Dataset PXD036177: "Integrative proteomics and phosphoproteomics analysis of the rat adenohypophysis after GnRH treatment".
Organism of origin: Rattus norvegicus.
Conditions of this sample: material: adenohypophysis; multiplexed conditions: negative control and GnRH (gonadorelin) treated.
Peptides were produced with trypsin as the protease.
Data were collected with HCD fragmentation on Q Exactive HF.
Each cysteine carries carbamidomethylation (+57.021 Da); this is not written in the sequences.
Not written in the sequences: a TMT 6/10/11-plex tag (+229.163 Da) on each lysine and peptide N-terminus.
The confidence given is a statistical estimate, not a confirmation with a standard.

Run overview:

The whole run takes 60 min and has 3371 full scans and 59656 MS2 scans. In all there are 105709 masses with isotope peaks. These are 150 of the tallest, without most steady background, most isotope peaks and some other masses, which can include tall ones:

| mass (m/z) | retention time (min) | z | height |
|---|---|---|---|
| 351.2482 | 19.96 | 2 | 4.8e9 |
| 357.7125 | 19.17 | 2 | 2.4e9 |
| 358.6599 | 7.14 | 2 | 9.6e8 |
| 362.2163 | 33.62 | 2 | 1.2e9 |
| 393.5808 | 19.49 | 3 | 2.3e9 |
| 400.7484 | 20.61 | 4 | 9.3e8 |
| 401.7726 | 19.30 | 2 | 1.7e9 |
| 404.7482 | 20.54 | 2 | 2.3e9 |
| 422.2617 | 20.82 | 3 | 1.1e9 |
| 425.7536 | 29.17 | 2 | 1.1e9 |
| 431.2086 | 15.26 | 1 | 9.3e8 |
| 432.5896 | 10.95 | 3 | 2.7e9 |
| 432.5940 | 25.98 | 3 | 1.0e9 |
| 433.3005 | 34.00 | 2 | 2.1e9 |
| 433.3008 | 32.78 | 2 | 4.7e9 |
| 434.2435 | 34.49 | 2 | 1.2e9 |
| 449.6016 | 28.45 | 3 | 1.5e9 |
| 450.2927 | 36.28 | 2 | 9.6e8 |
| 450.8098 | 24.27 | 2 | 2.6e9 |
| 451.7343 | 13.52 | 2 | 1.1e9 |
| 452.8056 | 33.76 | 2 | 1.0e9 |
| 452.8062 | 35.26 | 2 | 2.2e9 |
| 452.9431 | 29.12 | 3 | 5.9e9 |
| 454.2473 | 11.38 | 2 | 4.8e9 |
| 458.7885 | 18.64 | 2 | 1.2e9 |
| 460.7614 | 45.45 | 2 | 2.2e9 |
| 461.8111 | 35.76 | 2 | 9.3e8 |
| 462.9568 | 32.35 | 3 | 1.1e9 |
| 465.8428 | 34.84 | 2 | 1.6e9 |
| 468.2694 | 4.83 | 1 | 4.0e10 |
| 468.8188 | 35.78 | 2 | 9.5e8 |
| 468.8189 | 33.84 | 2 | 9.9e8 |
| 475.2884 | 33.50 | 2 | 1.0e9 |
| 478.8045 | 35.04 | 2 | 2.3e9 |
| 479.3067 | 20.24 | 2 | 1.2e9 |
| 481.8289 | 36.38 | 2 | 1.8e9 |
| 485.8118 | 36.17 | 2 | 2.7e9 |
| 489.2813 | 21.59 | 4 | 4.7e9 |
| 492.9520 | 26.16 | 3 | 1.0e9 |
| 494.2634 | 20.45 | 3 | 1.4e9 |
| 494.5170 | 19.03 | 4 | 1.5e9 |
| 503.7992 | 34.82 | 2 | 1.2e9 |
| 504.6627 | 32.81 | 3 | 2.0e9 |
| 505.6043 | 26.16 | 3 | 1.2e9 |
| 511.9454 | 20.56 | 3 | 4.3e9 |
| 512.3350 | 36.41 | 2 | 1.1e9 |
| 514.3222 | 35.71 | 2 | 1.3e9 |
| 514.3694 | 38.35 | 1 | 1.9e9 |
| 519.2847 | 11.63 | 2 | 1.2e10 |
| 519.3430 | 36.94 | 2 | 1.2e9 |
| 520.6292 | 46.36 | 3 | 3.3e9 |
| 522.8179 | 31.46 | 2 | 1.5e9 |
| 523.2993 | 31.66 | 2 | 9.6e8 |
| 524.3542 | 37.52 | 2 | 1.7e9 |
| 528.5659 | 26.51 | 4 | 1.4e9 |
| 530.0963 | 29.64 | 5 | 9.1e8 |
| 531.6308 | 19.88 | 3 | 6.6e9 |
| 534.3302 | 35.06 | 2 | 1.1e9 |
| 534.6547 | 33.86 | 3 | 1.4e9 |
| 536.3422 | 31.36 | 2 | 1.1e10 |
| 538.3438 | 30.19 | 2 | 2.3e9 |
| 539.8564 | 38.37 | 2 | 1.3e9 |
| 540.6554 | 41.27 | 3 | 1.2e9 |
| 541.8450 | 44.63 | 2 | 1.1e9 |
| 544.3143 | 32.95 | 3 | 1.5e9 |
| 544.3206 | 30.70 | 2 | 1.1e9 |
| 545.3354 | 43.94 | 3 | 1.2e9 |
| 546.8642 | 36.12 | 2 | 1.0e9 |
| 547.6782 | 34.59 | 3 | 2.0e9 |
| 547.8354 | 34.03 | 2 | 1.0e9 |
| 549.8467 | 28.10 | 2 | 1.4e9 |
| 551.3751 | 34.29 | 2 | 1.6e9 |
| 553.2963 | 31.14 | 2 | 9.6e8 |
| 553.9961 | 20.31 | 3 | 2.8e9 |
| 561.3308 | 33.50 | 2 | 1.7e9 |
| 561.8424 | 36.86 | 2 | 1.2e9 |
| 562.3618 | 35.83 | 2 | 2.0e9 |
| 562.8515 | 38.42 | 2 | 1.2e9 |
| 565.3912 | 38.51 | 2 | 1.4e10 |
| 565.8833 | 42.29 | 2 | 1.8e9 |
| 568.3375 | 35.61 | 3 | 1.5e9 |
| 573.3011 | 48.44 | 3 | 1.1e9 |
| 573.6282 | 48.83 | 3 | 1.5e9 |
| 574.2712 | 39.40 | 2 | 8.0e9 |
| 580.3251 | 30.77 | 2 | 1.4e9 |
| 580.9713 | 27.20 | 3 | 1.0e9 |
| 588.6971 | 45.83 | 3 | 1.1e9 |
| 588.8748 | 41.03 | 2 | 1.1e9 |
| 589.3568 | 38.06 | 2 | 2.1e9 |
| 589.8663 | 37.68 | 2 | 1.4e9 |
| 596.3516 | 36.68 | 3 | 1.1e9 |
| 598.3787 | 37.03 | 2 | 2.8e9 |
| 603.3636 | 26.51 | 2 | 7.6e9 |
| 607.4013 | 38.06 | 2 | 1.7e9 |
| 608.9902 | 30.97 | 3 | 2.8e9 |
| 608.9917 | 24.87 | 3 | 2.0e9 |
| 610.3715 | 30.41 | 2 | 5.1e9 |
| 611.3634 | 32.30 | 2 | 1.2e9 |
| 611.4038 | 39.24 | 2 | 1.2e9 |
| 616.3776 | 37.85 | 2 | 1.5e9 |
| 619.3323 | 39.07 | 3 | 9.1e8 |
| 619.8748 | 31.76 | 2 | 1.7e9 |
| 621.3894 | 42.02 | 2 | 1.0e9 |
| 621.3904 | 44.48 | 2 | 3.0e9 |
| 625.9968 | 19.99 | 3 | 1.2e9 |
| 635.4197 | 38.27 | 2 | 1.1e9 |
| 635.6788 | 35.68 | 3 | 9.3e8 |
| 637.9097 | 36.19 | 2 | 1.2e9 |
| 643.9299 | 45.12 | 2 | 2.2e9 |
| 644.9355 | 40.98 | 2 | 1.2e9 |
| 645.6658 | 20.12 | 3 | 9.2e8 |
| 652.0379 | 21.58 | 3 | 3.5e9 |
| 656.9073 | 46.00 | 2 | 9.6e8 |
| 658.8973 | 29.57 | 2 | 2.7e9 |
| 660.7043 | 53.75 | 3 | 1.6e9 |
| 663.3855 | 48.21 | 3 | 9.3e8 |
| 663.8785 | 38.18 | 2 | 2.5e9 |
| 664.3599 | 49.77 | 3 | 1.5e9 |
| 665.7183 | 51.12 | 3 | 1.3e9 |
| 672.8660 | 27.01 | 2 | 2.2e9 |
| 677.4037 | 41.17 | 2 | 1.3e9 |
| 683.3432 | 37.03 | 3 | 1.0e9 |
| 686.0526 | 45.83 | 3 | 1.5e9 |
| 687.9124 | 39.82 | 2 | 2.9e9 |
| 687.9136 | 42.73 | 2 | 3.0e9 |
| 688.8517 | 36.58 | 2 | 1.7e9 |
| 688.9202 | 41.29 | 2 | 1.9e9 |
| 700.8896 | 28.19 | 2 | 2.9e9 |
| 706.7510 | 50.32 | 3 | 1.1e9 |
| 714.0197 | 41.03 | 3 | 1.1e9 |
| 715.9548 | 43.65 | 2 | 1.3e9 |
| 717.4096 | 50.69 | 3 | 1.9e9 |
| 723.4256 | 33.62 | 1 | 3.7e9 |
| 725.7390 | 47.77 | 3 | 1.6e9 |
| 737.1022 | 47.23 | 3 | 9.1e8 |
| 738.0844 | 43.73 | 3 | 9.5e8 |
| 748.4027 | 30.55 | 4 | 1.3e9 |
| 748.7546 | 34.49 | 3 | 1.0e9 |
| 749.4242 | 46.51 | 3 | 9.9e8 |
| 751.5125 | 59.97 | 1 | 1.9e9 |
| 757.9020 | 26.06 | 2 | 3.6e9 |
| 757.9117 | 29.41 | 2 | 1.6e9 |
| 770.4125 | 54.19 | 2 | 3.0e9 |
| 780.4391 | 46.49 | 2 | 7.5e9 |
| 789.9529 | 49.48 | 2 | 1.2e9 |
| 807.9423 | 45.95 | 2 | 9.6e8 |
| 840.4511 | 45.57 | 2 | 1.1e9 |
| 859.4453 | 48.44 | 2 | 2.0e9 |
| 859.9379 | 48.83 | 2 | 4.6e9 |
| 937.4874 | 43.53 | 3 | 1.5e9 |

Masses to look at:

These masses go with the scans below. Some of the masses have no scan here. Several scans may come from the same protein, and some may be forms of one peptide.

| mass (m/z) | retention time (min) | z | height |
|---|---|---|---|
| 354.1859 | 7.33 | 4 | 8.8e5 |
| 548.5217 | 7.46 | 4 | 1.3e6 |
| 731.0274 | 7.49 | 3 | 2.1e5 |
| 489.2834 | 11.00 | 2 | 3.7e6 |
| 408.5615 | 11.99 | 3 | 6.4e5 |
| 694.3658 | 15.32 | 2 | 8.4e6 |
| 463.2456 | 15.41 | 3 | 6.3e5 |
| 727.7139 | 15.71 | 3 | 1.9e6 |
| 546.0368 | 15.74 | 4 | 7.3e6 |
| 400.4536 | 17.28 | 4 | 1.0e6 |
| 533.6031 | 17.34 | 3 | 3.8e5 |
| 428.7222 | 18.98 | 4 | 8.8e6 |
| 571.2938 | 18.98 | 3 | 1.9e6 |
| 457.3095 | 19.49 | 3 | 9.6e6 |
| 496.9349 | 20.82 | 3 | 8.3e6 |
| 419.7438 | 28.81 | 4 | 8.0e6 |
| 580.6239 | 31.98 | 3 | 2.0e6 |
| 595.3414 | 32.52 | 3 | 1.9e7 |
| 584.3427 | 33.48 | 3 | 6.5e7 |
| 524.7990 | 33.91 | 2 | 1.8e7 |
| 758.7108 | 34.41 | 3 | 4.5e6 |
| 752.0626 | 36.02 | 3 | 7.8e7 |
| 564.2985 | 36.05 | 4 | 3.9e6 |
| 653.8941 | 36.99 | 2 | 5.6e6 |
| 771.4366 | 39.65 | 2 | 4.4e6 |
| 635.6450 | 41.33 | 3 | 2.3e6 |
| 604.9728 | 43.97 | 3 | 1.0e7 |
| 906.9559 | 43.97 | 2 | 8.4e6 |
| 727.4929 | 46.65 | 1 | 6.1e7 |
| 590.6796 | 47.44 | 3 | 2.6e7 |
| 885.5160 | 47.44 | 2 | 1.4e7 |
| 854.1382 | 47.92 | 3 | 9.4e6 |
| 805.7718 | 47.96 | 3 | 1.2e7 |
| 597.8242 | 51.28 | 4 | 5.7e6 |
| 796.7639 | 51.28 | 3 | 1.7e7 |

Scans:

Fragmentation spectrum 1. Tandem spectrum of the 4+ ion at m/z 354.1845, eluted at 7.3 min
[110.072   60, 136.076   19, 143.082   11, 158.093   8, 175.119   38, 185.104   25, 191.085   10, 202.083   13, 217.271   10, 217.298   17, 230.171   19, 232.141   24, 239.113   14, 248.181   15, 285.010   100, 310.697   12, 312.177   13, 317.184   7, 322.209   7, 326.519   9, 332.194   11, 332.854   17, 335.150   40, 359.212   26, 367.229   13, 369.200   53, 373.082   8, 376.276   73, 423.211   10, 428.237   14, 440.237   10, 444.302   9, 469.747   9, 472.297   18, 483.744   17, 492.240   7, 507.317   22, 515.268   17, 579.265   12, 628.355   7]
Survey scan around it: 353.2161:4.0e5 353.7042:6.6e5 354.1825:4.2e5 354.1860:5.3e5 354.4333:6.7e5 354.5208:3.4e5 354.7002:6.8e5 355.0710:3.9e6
Putative peptide: RPHECGICR, probability 55%
Source protein: Zinc finger E-box-binding homeobox 1 (Zeb1, Q62947), if the peptide is right
Peak labels: 175.119 -> y1; 335.150 -> y2; 310.697 -> b3^2+; 483.744 -> b6^2+; 158.093 -> y1-NH3; 110.072 -> imm H; 230.171 -> intact tag

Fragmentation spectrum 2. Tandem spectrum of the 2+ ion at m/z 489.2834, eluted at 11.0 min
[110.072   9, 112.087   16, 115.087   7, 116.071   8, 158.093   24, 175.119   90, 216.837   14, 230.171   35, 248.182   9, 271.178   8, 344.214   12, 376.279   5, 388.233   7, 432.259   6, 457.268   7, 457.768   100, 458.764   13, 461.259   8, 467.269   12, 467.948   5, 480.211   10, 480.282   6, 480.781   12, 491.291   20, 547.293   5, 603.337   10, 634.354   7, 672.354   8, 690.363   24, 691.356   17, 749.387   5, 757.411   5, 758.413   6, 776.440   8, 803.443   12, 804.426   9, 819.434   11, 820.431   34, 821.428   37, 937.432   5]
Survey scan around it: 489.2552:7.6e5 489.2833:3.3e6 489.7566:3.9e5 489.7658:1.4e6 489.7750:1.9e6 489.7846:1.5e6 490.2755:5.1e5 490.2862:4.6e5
Putative peptide: NTGTSLR, probability 90%
Source protein: Threonine synthase-like 1 (Thnsl1, E9PTK4)
Peak labels: 175.119 -> y1; 634.354 -> y6; 344.214 -> b1; 603.337 -> b4; 690.363 -> b5; 803.443 -> b6; 158.093 -> y1-NH3; 271.178 -> y2-NH3; 672.354 -> b5-H2O; 480.282 -> precursor-H2O^2+; 112.087 -> imm R-NH3; 230.171 -> intact tag

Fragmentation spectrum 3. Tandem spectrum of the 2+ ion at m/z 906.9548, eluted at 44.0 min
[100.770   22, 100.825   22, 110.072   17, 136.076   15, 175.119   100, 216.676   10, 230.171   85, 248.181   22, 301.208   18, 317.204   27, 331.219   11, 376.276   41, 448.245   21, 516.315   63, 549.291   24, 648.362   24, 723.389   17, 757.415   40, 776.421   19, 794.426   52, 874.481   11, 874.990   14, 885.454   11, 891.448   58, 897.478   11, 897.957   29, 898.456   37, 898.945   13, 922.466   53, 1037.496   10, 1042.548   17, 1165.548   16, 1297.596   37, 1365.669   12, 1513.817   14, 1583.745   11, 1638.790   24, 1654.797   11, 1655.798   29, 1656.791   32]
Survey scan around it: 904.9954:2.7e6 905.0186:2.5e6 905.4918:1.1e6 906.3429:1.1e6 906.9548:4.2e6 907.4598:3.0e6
Putative peptide: SMTVQDYQDLIDR, probability 99%
Source protein: Arginyl-tRNA--protein transferase 1 (Ate1, A0A8I6AL43)
Peak labels: 175.119 -> y1; 516.315 -> y4; 922.466 -> y7; 1037.496 -> y8; 1165.548 -> y9; 1365.669 -> y11; 317.204 -> b1; 448.245 -> b2; 549.291 -> b3; 648.362 -> b4; 776.421 -> b5; 891.448 -> b6; 1297.596 -> b9; 1638.790 -> b12; 897.957 -> precursor-H2O^2+; 136.076 -> imm Y; 230.171 -> intact tag; 898.456 -> precursor-H2O^2+ M+1

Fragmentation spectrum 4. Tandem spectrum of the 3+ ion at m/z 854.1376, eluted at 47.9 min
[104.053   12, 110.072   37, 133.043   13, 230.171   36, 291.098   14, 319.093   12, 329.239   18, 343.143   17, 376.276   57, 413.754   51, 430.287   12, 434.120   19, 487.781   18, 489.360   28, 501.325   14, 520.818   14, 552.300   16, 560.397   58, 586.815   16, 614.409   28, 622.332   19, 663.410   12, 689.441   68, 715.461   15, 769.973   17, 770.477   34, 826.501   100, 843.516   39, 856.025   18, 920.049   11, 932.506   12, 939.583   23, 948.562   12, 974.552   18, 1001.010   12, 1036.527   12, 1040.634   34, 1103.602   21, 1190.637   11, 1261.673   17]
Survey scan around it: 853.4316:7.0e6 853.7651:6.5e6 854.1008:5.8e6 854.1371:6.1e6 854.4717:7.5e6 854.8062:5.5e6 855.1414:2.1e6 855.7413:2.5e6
Putative peptide: VTALTQMESACVTIHEALK, probability 99%
Source protein: Transmembrane emp24 domain-containing protein 3 (Tmed3, Q6AY25)
Peak labels: 376.276 -> y1; 489.360 -> y2; 560.397 -> y3; 689.441 -> y4; 826.501 -> y5; 413.754 -> y5^2+; 939.583 -> y6; 1040.634 -> y7; 520.818 -> y7^2+; 329.239 -> b1; 430.287 -> b2; 501.325 -> b3; 614.409 -> b4; 715.461 -> b5; 843.516 -> b6; 974.552 -> b7; 1103.602 -> b8; 1190.637 -> b9; 1261.673 -> b10; 1001.010 -> b16^2+; 1036.527 -> b17^2+; 104.053 -> imm M; 110.072 -> imm H; 133.043 -> imm C(cam); 230.171 -> intact tag

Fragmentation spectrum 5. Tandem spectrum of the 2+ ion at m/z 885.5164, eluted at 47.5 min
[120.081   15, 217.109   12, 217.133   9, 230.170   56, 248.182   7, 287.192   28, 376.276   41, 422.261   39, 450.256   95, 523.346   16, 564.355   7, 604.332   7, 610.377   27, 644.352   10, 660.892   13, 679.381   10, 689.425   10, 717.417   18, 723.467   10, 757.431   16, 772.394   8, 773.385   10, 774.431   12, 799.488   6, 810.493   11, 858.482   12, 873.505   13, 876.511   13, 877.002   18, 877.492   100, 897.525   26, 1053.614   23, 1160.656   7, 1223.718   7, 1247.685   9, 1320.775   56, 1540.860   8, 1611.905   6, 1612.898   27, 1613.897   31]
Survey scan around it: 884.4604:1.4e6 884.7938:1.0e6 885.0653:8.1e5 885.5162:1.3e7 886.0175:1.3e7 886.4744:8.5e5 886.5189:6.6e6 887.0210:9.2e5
Putative peptide: GYPGLGVSSLSFK, probability 99%
Source protein: tRNA (34-2'-O)-methyltransferase regulator WDR6 (Wdr6, Q5XFW6)
Peak labels: 376.276 -> y1; 523.346 -> y2; 610.377 -> y3; 723.467 -> y4; 810.493 -> y5; 897.525 -> y6; 1053.614 -> y8; 1223.718 -> y10; 1320.775 -> y11; 660.892 -> y11^2+; 287.192 -> b1; 450.256 -> b2; 604.332 -> b4; 717.417 -> b5; 774.431 -> b6; 873.505 -> b7; 1160.656 -> b10; 1247.685 -> b11; 422.261 -> a2; 876.511 -> precursor-H2O^2+; 877.002 -> precursor-NH3^2+; 120.081 -> imm F; 230.170 -> intact tag

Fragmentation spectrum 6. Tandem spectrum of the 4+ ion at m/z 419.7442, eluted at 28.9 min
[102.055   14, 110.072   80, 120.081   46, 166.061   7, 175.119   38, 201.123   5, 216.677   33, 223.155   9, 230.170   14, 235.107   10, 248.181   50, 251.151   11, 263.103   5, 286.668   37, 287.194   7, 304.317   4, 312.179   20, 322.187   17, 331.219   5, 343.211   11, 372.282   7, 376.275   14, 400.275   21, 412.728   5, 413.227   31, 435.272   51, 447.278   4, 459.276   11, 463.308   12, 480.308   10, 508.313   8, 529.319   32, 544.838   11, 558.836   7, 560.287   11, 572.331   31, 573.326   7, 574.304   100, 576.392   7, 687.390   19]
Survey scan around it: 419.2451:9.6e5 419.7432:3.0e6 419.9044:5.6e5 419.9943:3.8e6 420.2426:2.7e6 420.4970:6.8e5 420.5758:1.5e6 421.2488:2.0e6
Putative peptide: unknown

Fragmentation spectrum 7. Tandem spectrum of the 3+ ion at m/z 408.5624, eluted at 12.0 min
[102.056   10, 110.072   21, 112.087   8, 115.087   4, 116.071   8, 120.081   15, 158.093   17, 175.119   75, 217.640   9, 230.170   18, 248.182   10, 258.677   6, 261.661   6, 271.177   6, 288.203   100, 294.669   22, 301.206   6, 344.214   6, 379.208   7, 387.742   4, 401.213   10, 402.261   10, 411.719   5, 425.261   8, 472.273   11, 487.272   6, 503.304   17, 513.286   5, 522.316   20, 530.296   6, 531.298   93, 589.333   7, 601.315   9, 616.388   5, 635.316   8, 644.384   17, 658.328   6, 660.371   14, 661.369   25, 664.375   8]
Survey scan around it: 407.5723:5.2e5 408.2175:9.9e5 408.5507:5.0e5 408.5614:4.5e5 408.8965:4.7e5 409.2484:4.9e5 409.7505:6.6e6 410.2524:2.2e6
Putative peptide: NQETPHLR, probability 99%
Source protein: Polypeptide N-acetylgalactosaminyltransferase (Galnt14, A6H9Z9)
Peak labels: 175.119 -> y1; 288.203 -> y2; 425.261 -> y3; 522.316 -> y4; 261.661 -> y4^2+; 344.214 -> b1; 472.273 -> b2; 601.315 -> b3; 158.093 -> y1-NH3; 271.177 -> y2-NH3; 102.056 -> imm E; 110.072 -> imm H; 112.087 -> imm R-NH3; 230.170 -> intact tag

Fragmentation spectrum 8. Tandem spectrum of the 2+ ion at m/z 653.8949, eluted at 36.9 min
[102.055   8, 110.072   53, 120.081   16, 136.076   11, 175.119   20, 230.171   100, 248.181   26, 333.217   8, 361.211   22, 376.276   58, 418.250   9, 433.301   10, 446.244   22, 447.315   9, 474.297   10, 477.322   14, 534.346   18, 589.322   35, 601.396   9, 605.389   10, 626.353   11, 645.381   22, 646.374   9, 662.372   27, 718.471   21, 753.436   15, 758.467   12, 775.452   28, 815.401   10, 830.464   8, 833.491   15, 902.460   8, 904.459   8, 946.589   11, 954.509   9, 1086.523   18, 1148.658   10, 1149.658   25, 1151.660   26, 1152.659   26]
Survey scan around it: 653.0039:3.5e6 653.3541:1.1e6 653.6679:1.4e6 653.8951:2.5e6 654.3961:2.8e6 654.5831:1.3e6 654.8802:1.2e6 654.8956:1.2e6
Putative peptide: MIDIQTK, probability 99%
Source protein: 18S rRNA (guanine-N(7))-methyltransferase (Bud23, B1H275)
Peak labels: 376.276 -> y1; 477.322 -> y2; 605.389 -> y3; 718.471 -> y4; 833.491 -> y5; 946.589 -> y6; 361.211 -> b1; 474.297 -> b2; 589.322 -> b3; 830.464 -> b5; 333.217 -> a1; 645.381 -> precursor-NH3^2+; 230.171 -> intact tag

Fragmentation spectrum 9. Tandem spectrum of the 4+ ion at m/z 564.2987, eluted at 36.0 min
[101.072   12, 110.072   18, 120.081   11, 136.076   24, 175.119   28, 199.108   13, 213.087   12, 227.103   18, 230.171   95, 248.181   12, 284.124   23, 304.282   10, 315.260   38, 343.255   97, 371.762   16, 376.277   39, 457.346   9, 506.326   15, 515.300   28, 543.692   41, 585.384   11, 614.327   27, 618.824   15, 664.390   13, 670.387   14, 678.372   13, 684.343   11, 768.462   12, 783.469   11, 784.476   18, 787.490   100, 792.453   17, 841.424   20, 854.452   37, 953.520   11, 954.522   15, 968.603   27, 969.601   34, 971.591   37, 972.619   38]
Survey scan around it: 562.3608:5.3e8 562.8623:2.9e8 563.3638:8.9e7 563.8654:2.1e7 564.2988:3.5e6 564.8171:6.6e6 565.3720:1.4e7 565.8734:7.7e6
Putative peptide: YLGTQPEPDAVGLDSGHIR, probability 90%
Source protein: Thiosulfate sulfurtransferase (Tst, P24329)
Peak labels: 175.119 -> y1; 684.343 -> y6; 854.452 -> y8; 953.520 -> y9; 618.824 -> y12^2+; 506.326 -> b2; 664.390 -> b4; 792.453 -> b5; 101.072 -> imm Q; 110.072 -> imm H; 136.076 -> imm Y; 230.171 -> intact tag

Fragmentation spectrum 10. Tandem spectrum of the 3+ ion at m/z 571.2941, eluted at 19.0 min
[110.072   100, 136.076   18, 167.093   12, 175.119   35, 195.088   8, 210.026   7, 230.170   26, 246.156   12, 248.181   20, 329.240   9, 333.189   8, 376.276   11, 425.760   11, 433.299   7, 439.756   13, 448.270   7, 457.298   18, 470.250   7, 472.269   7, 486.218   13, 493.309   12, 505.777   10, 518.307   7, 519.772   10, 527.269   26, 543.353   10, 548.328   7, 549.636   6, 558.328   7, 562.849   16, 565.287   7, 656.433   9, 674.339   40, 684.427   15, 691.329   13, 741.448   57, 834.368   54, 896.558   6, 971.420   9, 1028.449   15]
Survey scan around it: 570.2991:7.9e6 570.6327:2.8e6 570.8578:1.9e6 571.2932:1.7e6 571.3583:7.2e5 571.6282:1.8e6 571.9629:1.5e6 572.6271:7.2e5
Putative peptide: VQNIGHCFGHSAR, probability 99%
Source protein: tRNA (34-2'-O)-methyltransferase regulator WDR6 (Wdr6, Q5XFW6)
Peak labels: 175.119 -> y1; 246.156 -> y2; 333.189 -> y3; 470.250 -> y4; 527.269 -> y5; 674.339 -> y6; 834.368 -> y7; 971.420 -> y8; 486.218 -> y8^2+; 1028.449 -> y9; 329.240 -> b1; 457.298 -> b2; 684.427 -> b4; 741.448 -> b5; 439.756 -> b6^2+; 519.772 -> b7^2+; 656.433 -> a4; 565.287 -> precursor-H2O^3+; 167.093 -> internal GH-CO; 195.088 -> internal GH; 110.072 -> imm H; 230.170 -> intact tag

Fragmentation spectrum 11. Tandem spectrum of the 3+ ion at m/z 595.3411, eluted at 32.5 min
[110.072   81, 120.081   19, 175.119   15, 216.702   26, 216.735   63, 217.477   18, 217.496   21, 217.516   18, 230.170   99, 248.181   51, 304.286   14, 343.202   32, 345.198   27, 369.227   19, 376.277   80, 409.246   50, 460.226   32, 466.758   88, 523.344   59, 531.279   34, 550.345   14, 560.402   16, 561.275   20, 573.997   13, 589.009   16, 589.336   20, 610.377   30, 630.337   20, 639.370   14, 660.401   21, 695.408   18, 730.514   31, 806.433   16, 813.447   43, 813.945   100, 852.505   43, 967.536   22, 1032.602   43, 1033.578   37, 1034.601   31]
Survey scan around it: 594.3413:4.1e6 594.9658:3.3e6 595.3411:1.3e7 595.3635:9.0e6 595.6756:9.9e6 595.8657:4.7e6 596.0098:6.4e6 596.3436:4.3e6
Putative peptide: DKDDELSFK, probability 98%
Source protein: Abl interactor 1 (Abi1, Q9QZM5)
Peak labels: 376.277 -> y1; 523.344 -> y2; 610.377 -> y3; 852.505 -> y5; 967.536 -> y6; 345.198 -> b1; 409.246 -> b3^2+; 466.758 -> b4^2+; 531.279 -> b5^2+; 589.336 -> precursor-H2O^3+; 120.081 -> imm F; 230.170 -> intact tag

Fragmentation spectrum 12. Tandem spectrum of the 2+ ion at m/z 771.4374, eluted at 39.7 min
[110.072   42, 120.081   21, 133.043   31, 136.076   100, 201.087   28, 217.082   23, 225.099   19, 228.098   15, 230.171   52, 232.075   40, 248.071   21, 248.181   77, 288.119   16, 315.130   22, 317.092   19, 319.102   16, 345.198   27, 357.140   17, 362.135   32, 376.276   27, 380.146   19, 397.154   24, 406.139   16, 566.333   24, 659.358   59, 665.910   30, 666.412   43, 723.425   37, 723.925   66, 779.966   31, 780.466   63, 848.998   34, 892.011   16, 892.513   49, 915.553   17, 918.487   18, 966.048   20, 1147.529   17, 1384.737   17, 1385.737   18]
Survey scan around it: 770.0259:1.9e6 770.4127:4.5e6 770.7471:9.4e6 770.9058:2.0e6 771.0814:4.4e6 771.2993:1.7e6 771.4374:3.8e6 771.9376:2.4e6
Putative peptide: DFALQNPGVVPR, probability 60%
Source protein: Insulin-like growth factor-binding protein complex acid labile subunit (Igfals, P35859), if the peptide is right
Peak labels: 345.198 -> b1; 918.487 -> b6; 120.081 -> imm F; 230.171 -> intact tag

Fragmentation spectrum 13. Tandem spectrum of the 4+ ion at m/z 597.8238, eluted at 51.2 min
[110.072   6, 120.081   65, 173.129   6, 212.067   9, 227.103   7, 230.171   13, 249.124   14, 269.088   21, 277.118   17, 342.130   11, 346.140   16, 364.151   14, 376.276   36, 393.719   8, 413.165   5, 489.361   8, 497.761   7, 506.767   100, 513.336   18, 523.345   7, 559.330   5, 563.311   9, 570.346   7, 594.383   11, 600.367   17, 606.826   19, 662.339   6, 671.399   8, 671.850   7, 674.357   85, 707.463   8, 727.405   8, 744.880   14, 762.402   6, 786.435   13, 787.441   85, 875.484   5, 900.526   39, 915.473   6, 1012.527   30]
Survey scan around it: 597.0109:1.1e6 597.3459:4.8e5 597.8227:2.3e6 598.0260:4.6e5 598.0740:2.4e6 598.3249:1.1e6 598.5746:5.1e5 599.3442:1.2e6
Putative peptide: SLEDLIFESLPEDASHK, probability 99%
Source protein: Arginyl-tRNA--protein transferase 1 (Ate1, A0A8I6AL43)
Peak labels: 376.276 -> y1; 513.336 -> y2; 600.367 -> y3; 671.399 -> y4; 786.435 -> y5; 393.719 -> y5^2+; 915.473 -> y6; 1012.527 -> y7; 506.767 -> y7^2+; 563.311 -> y8^2+; 606.826 -> y9^2+; 744.880 -> y11^2+; 559.330 -> b3; 674.357 -> b4; 787.441 -> b5; 900.526 -> b6; 497.761 -> y7-H2O^2+; 662.339 -> y10-H2O^2+; 227.103 -> internal PE; 249.124 -> internal FE-CO; 277.118 -> internal FE; 342.130 -> internal PED; 346.140 -> internal FES-H2O; 364.151 -> internal FES; 413.165 -> internal PEDA; 110.072 -> imm H; 120.081 -> imm F; 230.171 -> intact tag

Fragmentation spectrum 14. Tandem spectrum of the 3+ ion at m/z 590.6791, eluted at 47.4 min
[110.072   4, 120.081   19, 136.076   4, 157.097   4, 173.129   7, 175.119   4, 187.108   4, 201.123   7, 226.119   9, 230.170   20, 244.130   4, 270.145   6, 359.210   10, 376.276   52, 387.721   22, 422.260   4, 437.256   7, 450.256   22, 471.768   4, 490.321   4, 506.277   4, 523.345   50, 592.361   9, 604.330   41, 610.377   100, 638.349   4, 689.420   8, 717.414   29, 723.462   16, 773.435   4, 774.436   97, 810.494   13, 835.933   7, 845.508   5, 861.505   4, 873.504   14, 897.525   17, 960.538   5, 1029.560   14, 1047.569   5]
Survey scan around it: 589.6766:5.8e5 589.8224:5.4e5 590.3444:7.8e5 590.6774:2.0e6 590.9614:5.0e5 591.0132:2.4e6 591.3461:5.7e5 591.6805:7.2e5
The same neutral mass as scan 5, in a different charge state and at about the same time. Recurring here: that scan's b6, b7, y1, y2, y3, y4, y5 and y6.
Putative peptide: GYPGLGVSSLSFK, probability 99%
Source protein: tRNA (34-2'-O)-methyltransferase regulator WDR6 (Wdr6, Q5XFW6)
Peak labels: 376.276 -> y1; 523.345 -> y2; 610.377 -> y3; 723.462 -> y4; 810.494 -> y5; 897.525 -> y6; 450.256 -> b2; 604.330 -> b4; 717.414 -> b5; 774.436 -> b6; 873.504 -> b7; 960.538 -> b8; 1047.569 -> b9; 592.361 -> y3-H2O; 1029.560 -> b9-H2O; 422.260 -> a2; 689.420 -> a5; 845.508 -> a7; 157.097 -> internal GV; 173.129 -> internal SL-CO; 187.108 -> internal VS; 201.123 -> internal SL; 226.119 -> internal GVS-H2O; 244.130 -> internal GVS; 120.081 -> imm F; 136.076 -> imm Y; 230.170 -> intact tag

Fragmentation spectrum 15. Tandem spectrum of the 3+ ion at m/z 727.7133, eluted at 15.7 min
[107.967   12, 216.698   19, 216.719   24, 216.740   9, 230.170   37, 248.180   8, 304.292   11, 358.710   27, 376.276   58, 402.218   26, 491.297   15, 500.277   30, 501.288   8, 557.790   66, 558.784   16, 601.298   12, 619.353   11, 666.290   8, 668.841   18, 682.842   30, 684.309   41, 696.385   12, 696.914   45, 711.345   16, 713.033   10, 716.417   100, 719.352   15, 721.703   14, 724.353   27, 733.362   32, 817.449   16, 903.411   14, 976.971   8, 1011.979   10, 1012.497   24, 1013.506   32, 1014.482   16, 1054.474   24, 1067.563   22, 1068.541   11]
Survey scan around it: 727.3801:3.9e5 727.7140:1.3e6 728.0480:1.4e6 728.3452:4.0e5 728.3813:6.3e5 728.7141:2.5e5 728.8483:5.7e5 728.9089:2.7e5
Putative peptide: KHCDDSYTPQDK, probability 99%
Source protein: Oxygen-dependent coproporphyrinogen-III oxidase, mitochondrial (Cpox, Q3B7D0)
Peak labels: 376.276 -> y1; 491.297 -> y2; 619.353 -> y3; 716.417 -> y4; 358.710 -> y4^2+; 817.449 -> y5; 1067.563 -> y7; 500.277 -> b4^2+; 557.790 -> b5^2+; 601.298 -> b6^2+; 682.842 -> b7^2+; 733.362 -> b8^2+; 724.353 -> b8-H2O^2+; 721.703 -> precursor-H2O^3+; 230.170 -> intact tag

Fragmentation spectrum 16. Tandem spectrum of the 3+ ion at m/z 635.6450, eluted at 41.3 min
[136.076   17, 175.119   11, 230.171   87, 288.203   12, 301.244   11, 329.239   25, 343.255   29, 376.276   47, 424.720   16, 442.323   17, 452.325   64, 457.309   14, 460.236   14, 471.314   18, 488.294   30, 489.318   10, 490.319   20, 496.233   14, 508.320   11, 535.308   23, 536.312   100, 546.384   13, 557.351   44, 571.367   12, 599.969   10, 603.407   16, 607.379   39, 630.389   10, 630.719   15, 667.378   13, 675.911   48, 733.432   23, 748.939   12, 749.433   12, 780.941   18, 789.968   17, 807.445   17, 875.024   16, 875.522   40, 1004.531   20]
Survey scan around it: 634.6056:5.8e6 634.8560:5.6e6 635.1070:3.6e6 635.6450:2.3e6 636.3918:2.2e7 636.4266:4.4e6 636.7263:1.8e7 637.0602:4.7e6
Putative peptide: unidentified

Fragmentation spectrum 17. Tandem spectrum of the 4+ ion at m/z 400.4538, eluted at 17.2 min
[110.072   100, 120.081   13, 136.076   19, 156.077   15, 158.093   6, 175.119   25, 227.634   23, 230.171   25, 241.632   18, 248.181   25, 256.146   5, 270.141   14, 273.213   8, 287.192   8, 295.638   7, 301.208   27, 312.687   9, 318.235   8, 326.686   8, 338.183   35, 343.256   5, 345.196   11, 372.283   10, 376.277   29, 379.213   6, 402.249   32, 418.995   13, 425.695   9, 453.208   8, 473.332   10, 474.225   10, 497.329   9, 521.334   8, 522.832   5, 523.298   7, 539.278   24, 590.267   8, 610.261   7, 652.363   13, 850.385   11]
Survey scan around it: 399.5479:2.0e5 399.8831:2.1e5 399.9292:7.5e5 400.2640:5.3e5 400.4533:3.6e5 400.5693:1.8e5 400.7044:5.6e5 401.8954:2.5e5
Putative peptide: DHGIPPYHDYR, probability 99%
Source protein: Peroxidasin (Pxdn, A0A0G2JWB6)
Peak labels: 175.119 -> y1; 338.183 -> y2; 453.208 -> y3; 590.267 -> y4; 295.638 -> y4^2+; 850.385 -> y6; 425.695 -> y6^2+; 474.225 -> y7^2+; 345.196 -> b1; 241.632 -> b2^2+; 539.278 -> b3; 270.141 -> b3^2+; 652.363 -> b4; 326.686 -> b4^2+; 158.093 -> y1-NH3; 610.261 -> internal PPYHD; 110.072 -> imm H; 136.076 -> imm Y; 230.171 -> intact tag

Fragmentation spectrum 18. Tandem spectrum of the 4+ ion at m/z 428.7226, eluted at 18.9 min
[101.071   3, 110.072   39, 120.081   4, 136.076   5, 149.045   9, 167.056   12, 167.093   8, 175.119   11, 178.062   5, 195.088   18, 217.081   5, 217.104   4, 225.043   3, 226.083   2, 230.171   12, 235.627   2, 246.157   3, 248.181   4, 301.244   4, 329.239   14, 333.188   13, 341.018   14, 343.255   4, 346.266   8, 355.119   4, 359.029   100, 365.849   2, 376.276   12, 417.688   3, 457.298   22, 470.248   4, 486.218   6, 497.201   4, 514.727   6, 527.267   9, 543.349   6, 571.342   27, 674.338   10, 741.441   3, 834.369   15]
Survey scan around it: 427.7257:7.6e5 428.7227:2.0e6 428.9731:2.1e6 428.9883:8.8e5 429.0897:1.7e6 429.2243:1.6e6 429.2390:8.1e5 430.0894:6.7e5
The same neutral mass as scan 10, in a different charge state and at about the same time. Recurring here: that scan's y1, y2, y3, y4, y5, y6, y7 and y8^2+.
Putative peptide: VQNIGHCFGHSAR, probability 99%
Source protein: tRNA (34-2'-O)-methyltransferase regulator WDR6 (Wdr6, Q5XFW6)
Peak labels: 175.119 -> y1; 246.157 -> y2; 333.188 -> y3; 470.248 -> y4; 235.627 -> y4^2+; 527.267 -> y5; 674.338 -> y6; 834.369 -> y7; 417.688 -> y7^2+; 486.218 -> y8^2+; 514.727 -> y9^2+; 329.239 -> b1; 457.298 -> b2; 571.342 -> b3; 741.441 -> b5; 301.244 -> a1; 543.349 -> a3; 167.093 -> internal GH-CO; 195.088 -> internal GH; 355.119 -> internal GHC; 101.071 -> imm Q; 110.072 -> imm H; 120.081 -> imm F; 230.171 -> intact tag

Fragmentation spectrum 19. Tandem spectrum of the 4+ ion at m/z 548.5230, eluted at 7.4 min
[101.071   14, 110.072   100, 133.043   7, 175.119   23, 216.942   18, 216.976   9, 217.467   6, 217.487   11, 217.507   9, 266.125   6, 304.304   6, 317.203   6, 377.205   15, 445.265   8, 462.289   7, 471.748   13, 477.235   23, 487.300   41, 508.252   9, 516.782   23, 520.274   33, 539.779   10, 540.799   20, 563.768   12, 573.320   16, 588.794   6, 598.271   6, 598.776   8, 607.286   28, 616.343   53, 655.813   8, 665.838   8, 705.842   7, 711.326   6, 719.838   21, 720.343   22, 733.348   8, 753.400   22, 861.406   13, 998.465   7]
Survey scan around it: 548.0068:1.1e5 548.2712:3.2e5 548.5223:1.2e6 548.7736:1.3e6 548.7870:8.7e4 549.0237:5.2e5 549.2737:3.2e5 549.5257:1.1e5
Putative peptide: SQQCQHQSPQHEAQLR, probability 99%
Source protein: Small ribosomal subunit protein eS6 (St7l, A0A0G2K7G8)
Peak labels: 175.119 -> y1; 487.300 -> y4; 616.343 -> y5; 753.400 -> y6; 377.205 -> y6^2+; 665.838 -> y11^2+; 317.203 -> b1; 445.265 -> b2; 573.320 -> b3; 733.348 -> b4; 861.406 -> b5; 998.465 -> b6; 563.768 -> b7^2+; 607.286 -> b8^2+; 655.813 -> b9^2+; 719.838 -> b10^2+; 588.794 -> y10-NH3^2+; 598.271 -> b8-H2O^2+; 598.776 -> b8-NH3^2+; 711.326 -> b10-NH3^2+; 266.125 -> internal QH; 101.071 -> imm Q; 110.072 -> imm H; 133.043 -> imm C(cam); 720.343 -> b10^2+ M+1

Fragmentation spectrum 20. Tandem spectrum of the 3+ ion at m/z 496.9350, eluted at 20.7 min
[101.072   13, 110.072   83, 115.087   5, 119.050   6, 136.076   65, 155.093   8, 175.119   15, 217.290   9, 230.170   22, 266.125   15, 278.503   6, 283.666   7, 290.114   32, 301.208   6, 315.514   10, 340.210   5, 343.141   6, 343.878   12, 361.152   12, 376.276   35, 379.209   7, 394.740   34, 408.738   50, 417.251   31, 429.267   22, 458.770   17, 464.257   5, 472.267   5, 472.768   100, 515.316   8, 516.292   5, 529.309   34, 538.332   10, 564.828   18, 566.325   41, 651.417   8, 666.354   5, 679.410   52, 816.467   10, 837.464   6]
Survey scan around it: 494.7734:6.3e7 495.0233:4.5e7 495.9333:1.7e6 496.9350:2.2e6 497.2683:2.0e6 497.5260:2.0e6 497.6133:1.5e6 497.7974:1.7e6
Putative peptide: unknown

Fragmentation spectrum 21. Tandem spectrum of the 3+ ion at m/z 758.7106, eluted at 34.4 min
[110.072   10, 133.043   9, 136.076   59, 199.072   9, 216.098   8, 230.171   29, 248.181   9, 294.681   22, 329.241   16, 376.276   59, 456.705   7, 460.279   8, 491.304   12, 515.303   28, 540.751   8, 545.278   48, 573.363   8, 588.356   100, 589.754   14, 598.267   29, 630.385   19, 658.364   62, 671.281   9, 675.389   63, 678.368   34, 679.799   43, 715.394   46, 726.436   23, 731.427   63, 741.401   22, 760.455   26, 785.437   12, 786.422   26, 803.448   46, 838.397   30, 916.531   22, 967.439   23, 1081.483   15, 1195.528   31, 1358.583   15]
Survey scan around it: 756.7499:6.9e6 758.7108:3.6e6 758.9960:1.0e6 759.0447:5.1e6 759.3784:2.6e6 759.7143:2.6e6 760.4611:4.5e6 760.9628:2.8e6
Putative peptide: VADYCENNYIQSPDK, probability 99%
Source protein: a variant or close relative of Abl interactor 1 (Abi1, Q9QZM5)
Peak labels: 376.276 -> y1; 491.304 -> y2; 588.356 -> y3; 294.681 -> y3^2+; 675.389 -> y4; 803.448 -> y5; 916.531 -> y6; 329.241 -> b1; 515.303 -> b3; 678.368 -> b4; 838.397 -> b5; 967.439 -> b6; 1081.483 -> b7; 1195.528 -> b8; 1358.583 -> b9; 658.364 -> y4-NH3; 785.437 -> y5-H2O; 786.422 -> y5-NH3; 216.098 -> internal QS; 133.043 -> imm C(cam); 136.076 -> imm Y; 230.171 -> intact tag

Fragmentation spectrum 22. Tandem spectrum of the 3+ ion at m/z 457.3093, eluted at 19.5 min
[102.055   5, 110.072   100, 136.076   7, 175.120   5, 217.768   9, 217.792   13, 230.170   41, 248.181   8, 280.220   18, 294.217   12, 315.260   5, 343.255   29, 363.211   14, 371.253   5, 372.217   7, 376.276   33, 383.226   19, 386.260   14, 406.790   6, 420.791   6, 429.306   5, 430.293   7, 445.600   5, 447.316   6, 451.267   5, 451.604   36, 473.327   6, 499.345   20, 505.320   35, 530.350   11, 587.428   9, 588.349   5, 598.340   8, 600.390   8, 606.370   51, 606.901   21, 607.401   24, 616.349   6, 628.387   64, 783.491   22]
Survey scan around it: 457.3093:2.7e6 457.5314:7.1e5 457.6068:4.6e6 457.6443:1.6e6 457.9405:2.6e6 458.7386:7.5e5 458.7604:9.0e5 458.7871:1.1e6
Putative peptide: KPGVGPK, probability 90%
Source protein: tRNA (34-2'-O)-methyltransferase regulator WDR6 (Wdr6, Q5XFW6)
Peak labels: 376.276 -> y1; 473.327 -> y2; 530.350 -> y3; 783.491 -> y6; 587.428 -> b1; 294.217 -> b1^2+; 371.253 -> b3^2+; 420.791 -> b4^2+; 230.170 -> intact tag

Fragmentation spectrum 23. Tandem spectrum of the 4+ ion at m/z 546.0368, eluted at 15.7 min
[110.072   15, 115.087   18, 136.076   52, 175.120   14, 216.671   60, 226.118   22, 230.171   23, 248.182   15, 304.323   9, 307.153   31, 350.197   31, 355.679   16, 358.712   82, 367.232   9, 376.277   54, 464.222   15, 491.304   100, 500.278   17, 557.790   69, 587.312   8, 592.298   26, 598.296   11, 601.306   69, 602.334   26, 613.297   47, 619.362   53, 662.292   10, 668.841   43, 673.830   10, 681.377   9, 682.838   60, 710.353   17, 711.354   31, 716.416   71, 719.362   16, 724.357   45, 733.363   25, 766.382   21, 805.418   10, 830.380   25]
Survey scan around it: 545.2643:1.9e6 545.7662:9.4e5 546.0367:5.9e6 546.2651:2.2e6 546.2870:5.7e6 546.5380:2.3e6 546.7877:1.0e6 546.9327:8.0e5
Same neutral mass as scan 15, at another charge and at about the same time. The peaks in common include that scan's b6^2+, b7^2+, b8^2+, y1, y2, y3, y4 and y4^2+.
Putative peptide: KHCDDSYTPQDK, probability 99%
Source protein: Oxygen-dependent coproporphyrinogen-III oxidase, mitochondrial (Cpox, Q3B7D0)
Peak labels: 376.277 -> y1; 491.304 -> y2; 619.362 -> y3; 716.416 -> y4; 358.712 -> y4^2+; 500.278 -> b4^2+; 557.790 -> b5^2+; 601.306 -> b6^2+; 682.838 -> b7^2+; 733.363 -> b8^2+; 602.334 -> y3-NH3; 350.197 -> y4-NH3^2+; 592.298 -> b6-H2O^2+; 673.830 -> b7-H2O^2+; 724.357 -> b8-H2O^2+; 226.118 -> internal PQ; 110.072 -> imm H; 136.076 -> imm Y; 230.171 -> intact tag

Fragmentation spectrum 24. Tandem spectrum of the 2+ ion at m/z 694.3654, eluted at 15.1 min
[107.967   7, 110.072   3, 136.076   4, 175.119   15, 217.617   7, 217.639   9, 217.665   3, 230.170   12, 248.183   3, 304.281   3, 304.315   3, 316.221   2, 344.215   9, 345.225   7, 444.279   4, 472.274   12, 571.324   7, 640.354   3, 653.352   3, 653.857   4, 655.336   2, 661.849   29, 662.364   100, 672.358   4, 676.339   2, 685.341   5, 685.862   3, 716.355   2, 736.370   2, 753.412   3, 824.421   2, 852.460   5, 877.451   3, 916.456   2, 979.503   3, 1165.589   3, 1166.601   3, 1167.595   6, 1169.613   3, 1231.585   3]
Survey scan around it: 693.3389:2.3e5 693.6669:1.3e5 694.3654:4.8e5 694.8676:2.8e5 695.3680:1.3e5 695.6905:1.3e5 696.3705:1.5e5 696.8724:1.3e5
Putative peptide: NQPM[Oxidation]TPEAVR, probability 99%
Source protein: Peroxisomal multifunctional enzyme type 2 (Hsd17b4, P97852)
Peak labels: 175.119 -> y1; 345.225 -> y3; 571.324 -> y5; 672.358 -> y6; 916.456 -> y8; 344.215 -> b1; 472.274 -> b2; 716.355 -> b4; 655.336 -> y6-NH3; 852.460 -> y8-CH4SO; 753.412 -> b5-CH4SO; 979.503 -> b7-CH4SO; 316.221 -> a1; 444.279 -> a2; 662.364 -> precursor-CH4SO^2+; 685.862 -> precursor-NH3^2+; 230.170 -> intact tag

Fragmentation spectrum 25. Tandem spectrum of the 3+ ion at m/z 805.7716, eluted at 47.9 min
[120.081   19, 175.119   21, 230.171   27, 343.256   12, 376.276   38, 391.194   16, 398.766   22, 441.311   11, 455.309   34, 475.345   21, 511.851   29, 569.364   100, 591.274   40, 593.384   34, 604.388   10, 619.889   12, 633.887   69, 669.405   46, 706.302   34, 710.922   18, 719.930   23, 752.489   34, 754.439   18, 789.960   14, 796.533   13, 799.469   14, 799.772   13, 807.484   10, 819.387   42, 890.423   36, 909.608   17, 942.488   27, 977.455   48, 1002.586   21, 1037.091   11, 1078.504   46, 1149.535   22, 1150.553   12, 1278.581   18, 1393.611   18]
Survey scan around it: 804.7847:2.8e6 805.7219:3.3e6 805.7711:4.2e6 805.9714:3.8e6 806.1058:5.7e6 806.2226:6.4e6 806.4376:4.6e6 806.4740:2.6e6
Putative peptide: RPTVLILDEATSALDAESER, probability 99%
Source protein: Mitochondrial potassium channel ATP-binding subunit (Abcb8, Q5RKI8)
Peak labels: 175.119 -> y1; 391.194 -> y3; 591.274 -> y5; 706.302 -> y6; 819.387 -> y7; 890.423 -> y8; 977.455 -> y9; 1078.504 -> y10; 1149.535 -> y11; 1278.581 -> y12; 1393.611 -> y13; 796.533 -> b5; 398.766 -> b5^2+; 909.608 -> b6; 455.309 -> b6^2+; 511.851 -> b7^2+; 569.364 -> b8^2+; 633.887 -> b9^2+; 669.405 -> b10^2+; 719.930 -> b11^2+; 710.922 -> b11-H2O^2+; 754.439 -> b12-H2O^2+; 789.960 -> b13-H2O^2+; 799.772 -> precursor-H2O^3+; 230.171 -> intact tag

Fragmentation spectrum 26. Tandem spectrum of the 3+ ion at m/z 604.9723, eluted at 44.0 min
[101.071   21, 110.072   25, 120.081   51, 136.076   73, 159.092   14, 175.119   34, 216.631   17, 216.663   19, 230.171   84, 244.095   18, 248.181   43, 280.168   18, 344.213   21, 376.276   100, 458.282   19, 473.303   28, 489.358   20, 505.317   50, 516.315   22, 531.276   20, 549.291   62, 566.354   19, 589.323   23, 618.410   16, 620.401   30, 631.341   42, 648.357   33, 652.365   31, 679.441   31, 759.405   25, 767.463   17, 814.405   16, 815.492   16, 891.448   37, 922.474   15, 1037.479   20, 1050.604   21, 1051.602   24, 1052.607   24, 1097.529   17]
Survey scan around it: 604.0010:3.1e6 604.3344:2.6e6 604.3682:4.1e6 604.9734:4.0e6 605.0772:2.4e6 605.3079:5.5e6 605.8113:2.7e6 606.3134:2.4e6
Same neutral mass as scan 3, in a different charge state and at about the same time. Recurring here: scan 3's b3, b4, b6, y1, y4, y7 and y8.
Putative peptide: SMTVQDYQDLIDR, probability 99%
Source protein: Arginyl-tRNA--protein transferase 1 (Ate1, A0A8I6AL43)
Peak labels: 175.119 -> y1; 516.315 -> y4; 631.341 -> y5; 759.405 -> y6; 922.474 -> y7; 1037.479 -> y8; 549.291 -> b3; 648.357 -> b4; 891.448 -> b6; 531.276 -> b3-H2O; 101.071 -> imm Q; 136.076 -> imm Y; 230.171 -> intact tag

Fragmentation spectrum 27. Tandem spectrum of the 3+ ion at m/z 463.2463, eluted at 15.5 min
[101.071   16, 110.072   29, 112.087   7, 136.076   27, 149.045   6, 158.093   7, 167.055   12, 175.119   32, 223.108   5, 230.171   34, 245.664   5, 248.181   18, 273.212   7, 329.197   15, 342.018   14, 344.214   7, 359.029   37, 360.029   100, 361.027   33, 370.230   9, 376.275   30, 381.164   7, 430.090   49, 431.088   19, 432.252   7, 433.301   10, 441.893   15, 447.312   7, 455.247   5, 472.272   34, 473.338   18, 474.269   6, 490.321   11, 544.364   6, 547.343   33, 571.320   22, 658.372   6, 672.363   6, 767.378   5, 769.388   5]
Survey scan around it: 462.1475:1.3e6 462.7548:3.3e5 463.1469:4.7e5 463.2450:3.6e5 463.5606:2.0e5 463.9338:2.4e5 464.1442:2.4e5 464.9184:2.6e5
The same neutral mass as scan 24, at another charge and at about the same time. Recurring here: scan 24's b1, b2, y1, y5 and y6.
Putative peptide: NQPM[Oxidation]TPEAVR, probability 99%
Source protein: Peroxisomal multifunctional enzyme type 2 (Hsd17b4, P97852)
Peak labels: 175.119 -> y1; 474.269 -> y4; 571.320 -> y5; 672.363 -> y6; 344.214 -> b1; 472.272 -> b2; 158.093 -> y1-NH3; 455.247 -> b2-NH3; 101.071 -> imm Q; 112.087 -> imm R-NH3; 230.171 -> intact tag

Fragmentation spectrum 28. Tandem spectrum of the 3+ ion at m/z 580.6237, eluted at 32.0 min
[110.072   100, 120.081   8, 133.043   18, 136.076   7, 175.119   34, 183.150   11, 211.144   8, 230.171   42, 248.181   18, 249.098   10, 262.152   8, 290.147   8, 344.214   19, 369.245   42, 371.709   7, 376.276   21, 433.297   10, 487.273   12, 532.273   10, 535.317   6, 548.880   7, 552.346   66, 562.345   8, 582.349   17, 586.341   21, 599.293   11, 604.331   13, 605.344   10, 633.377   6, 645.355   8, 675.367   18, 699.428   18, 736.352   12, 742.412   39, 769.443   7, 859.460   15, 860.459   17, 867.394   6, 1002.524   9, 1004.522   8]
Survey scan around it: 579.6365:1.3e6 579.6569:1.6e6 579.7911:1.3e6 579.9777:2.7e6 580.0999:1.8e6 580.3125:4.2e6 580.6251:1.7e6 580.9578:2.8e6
Putative peptide: NPYAPTMHFNYR, probability 99%
Source protein: Oxygen-dependent coproporphyrinogen-III oxidase, mitochondrial (Cpox, Q3B7D0)
Peak labels: 175.119 -> y1; 599.293 -> y4; 736.352 -> y5; 867.394 -> y6; 344.214 -> b1; 604.331 -> b3; 675.367 -> b4; 110.072 -> imm H; 120.081 -> imm F; 136.076 -> imm Y; 230.171 -> intact tag

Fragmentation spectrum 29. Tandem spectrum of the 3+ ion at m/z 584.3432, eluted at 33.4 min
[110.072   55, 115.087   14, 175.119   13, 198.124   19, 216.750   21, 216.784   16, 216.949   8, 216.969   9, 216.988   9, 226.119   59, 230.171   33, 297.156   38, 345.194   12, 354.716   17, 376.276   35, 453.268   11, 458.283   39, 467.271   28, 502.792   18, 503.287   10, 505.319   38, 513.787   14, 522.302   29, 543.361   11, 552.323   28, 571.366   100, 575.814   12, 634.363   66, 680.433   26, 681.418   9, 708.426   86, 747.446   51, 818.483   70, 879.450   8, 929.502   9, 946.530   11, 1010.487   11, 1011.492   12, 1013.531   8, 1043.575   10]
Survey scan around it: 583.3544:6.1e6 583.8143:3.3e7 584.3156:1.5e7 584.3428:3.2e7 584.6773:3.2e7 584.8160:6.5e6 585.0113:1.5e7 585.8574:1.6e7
Putative peptide: DLIHPQAIEEK, probability 99%
Source protein: Arginyl-tRNA--protein transferase 1 (Ate1, A0A8I6AL43)
Peak labels: 376.276 -> y1; 505.319 -> y2; 634.363 -> y3; 747.446 -> y4; 818.483 -> y5; 522.302 -> y7^2+; 345.194 -> b1; 458.283 -> b2; 571.366 -> b3; 708.426 -> b4; 354.716 -> b4^2+; 467.271 -> b6^2+; 502.792 -> b7^2+; 513.787 -> y7-NH3^2+; 680.433 -> a4; 198.124 -> internal PQ-CO; 226.119 -> internal PQ; 297.156 -> internal PQA; 110.072 -> imm H; 230.171 -> intact tag

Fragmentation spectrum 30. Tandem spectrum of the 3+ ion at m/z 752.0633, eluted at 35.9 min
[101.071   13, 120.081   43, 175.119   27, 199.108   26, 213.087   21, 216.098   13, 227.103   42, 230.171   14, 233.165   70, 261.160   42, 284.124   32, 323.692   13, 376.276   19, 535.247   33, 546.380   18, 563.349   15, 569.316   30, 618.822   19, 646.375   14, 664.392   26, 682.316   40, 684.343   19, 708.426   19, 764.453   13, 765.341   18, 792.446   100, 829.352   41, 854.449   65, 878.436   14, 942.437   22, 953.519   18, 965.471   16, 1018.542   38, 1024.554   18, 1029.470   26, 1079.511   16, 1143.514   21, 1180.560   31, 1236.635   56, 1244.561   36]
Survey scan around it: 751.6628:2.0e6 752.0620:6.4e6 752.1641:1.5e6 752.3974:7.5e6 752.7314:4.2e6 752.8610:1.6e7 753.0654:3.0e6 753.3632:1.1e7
Same neutral mass as scan 9, in a different charge state and at about the same time. Shared peaks include that scan's b4, b5, y1, y6, y8, y9 and y12^2+.
Putative peptide: YLGTQPEPDAVGLDSGHIR, probability 99%
Source protein: Thiosulfate sulfurtransferase (Tst, P24329)
Peak labels: 175.119 -> y1; 569.316 -> y5; 684.343 -> y6; 854.449 -> y8; 953.519 -> y9; 1024.554 -> y10; 1236.635 -> y12; 618.822 -> y12^2+; 664.392 -> b4; 792.446 -> b5; 1018.542 -> b7; 646.375 -> b4-H2O; 764.453 -> a5; 284.124 -> internal PDA; 101.071 -> imm Q; 230.171 -> intact tag

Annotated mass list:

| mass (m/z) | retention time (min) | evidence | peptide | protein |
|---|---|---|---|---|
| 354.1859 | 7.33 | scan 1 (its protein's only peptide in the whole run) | RPHECGICR (uncertain) | Zeb1, if the peptide is right (rests on one peptide) |
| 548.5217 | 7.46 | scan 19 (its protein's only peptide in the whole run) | SQQCQHQSPQHEAQLR | St7l (rests on one peptide) |
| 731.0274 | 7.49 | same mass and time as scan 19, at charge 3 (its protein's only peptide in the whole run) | SQQCQHQSPQHEAQLR | St7l (rests on one peptide) |
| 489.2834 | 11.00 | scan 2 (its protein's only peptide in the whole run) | NTGTSLR | Thnsl1 (rests on one peptide) |
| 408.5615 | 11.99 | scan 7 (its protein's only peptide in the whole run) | NQETPHLR | Galnt14 (rests on one peptide) |
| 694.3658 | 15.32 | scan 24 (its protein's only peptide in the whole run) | NQPM[Oxidation]TPEAVR | Hsd17b4 (rests on one peptide) |
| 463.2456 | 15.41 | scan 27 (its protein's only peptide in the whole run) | NQPM[Oxidation]TPEAVR | Hsd17b4 (rests on one peptide) |
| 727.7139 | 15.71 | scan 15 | KHCDDSYTPQDK | Cpox |
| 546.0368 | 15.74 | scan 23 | KHCDDSYTPQDK | Cpox |
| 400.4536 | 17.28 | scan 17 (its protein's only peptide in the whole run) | DHGIPPYHDYR | Pxdn (rests on one peptide) |
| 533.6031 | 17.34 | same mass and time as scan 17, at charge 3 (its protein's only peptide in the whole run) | DHGIPPYHDYR | Pxdn (rests on one peptide) |
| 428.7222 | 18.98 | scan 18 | VQNIGHCFGHSAR | Wdr6 |
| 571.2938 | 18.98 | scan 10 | VQNIGHCFGHSAR | Wdr6 |
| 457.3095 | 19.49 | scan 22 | KPGVGPK | Wdr6 |
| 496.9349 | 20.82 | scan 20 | unlabelled | - |
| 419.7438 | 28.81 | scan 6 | unlabelled | - |
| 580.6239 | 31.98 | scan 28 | NPYAPTMHFNYR | Cpox |
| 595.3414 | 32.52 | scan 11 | DKDDELSFK | Abi1 |
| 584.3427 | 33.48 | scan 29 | DLIHPQAIEEK | Ate1 |
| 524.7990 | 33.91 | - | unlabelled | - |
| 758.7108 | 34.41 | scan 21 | VADYCENNYIQSPDK | a variant or close relative of Abi1 |
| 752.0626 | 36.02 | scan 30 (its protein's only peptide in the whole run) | YLGTQPEPDAVGLDSGHIR | Tst (rests on one peptide) |
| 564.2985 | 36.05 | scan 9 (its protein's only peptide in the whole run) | YLGTQPEPDAVGLDSGHIR | Tst (rests on one peptide) |
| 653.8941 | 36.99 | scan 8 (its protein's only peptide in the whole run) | MIDIQTK | Bud23 (rests on one peptide) |
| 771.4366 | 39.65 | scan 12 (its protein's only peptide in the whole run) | DFALQNPGVVPR (uncertain) | Igfals, if the peptide is right (rests on one peptide) |
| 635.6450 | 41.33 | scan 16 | unlabelled | - |
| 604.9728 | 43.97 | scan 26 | SMTVQDYQDLIDR | Ate1 |
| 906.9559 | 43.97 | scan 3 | SMTVQDYQDLIDR | Ate1 |
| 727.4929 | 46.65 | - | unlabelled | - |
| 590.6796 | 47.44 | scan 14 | GYPGLGVSSLSFK | Wdr6 |
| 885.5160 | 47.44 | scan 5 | GYPGLGVSSLSFK | Wdr6 |
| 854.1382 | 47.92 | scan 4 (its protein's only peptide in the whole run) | VTALTQMESACVTIHEALK | Tmed3 (rests on one peptide) |
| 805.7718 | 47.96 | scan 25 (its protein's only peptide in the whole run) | RPTVLILDEATSALDAESER | Abcb8 (rests on one peptide) |
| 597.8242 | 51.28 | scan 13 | SLEDLIFESLPEDASHK | Ate1 |
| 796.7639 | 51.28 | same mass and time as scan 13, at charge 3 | SLEDLIFESLPEDASHK | Ate1 |

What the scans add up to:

- Scans 3, 13, 26 and 29: 3 peptides of Arginyl-tRNA--protein transferase 1 (Ate1, A0A8I6AL43). These scans cover residues 41-53, 169-179 and 255-271 of its 563 residues.
- Scans 5, 10, 14, 18 and 22: 3 peptides of tRNA (34-2'-O)-methyltransferase regulator WDR6 (Wdr6, Q5XFW6). These scans cover residues 248-260, 331-343 and 527-533 of its 1125 residues.
- Scans 11 and 21: 2 peptides of Abl interactor 1 (Abi1, Q9QZM5) or of its close relatives.
- Scans 15, 23 and 28: 2 peptides of Oxygen-dependent coproporphyrinogen-III oxidase, mitochondrial (Cpox, Q3B7D0). These scans cover residues 240-251 and 360-371 of its 443 residues.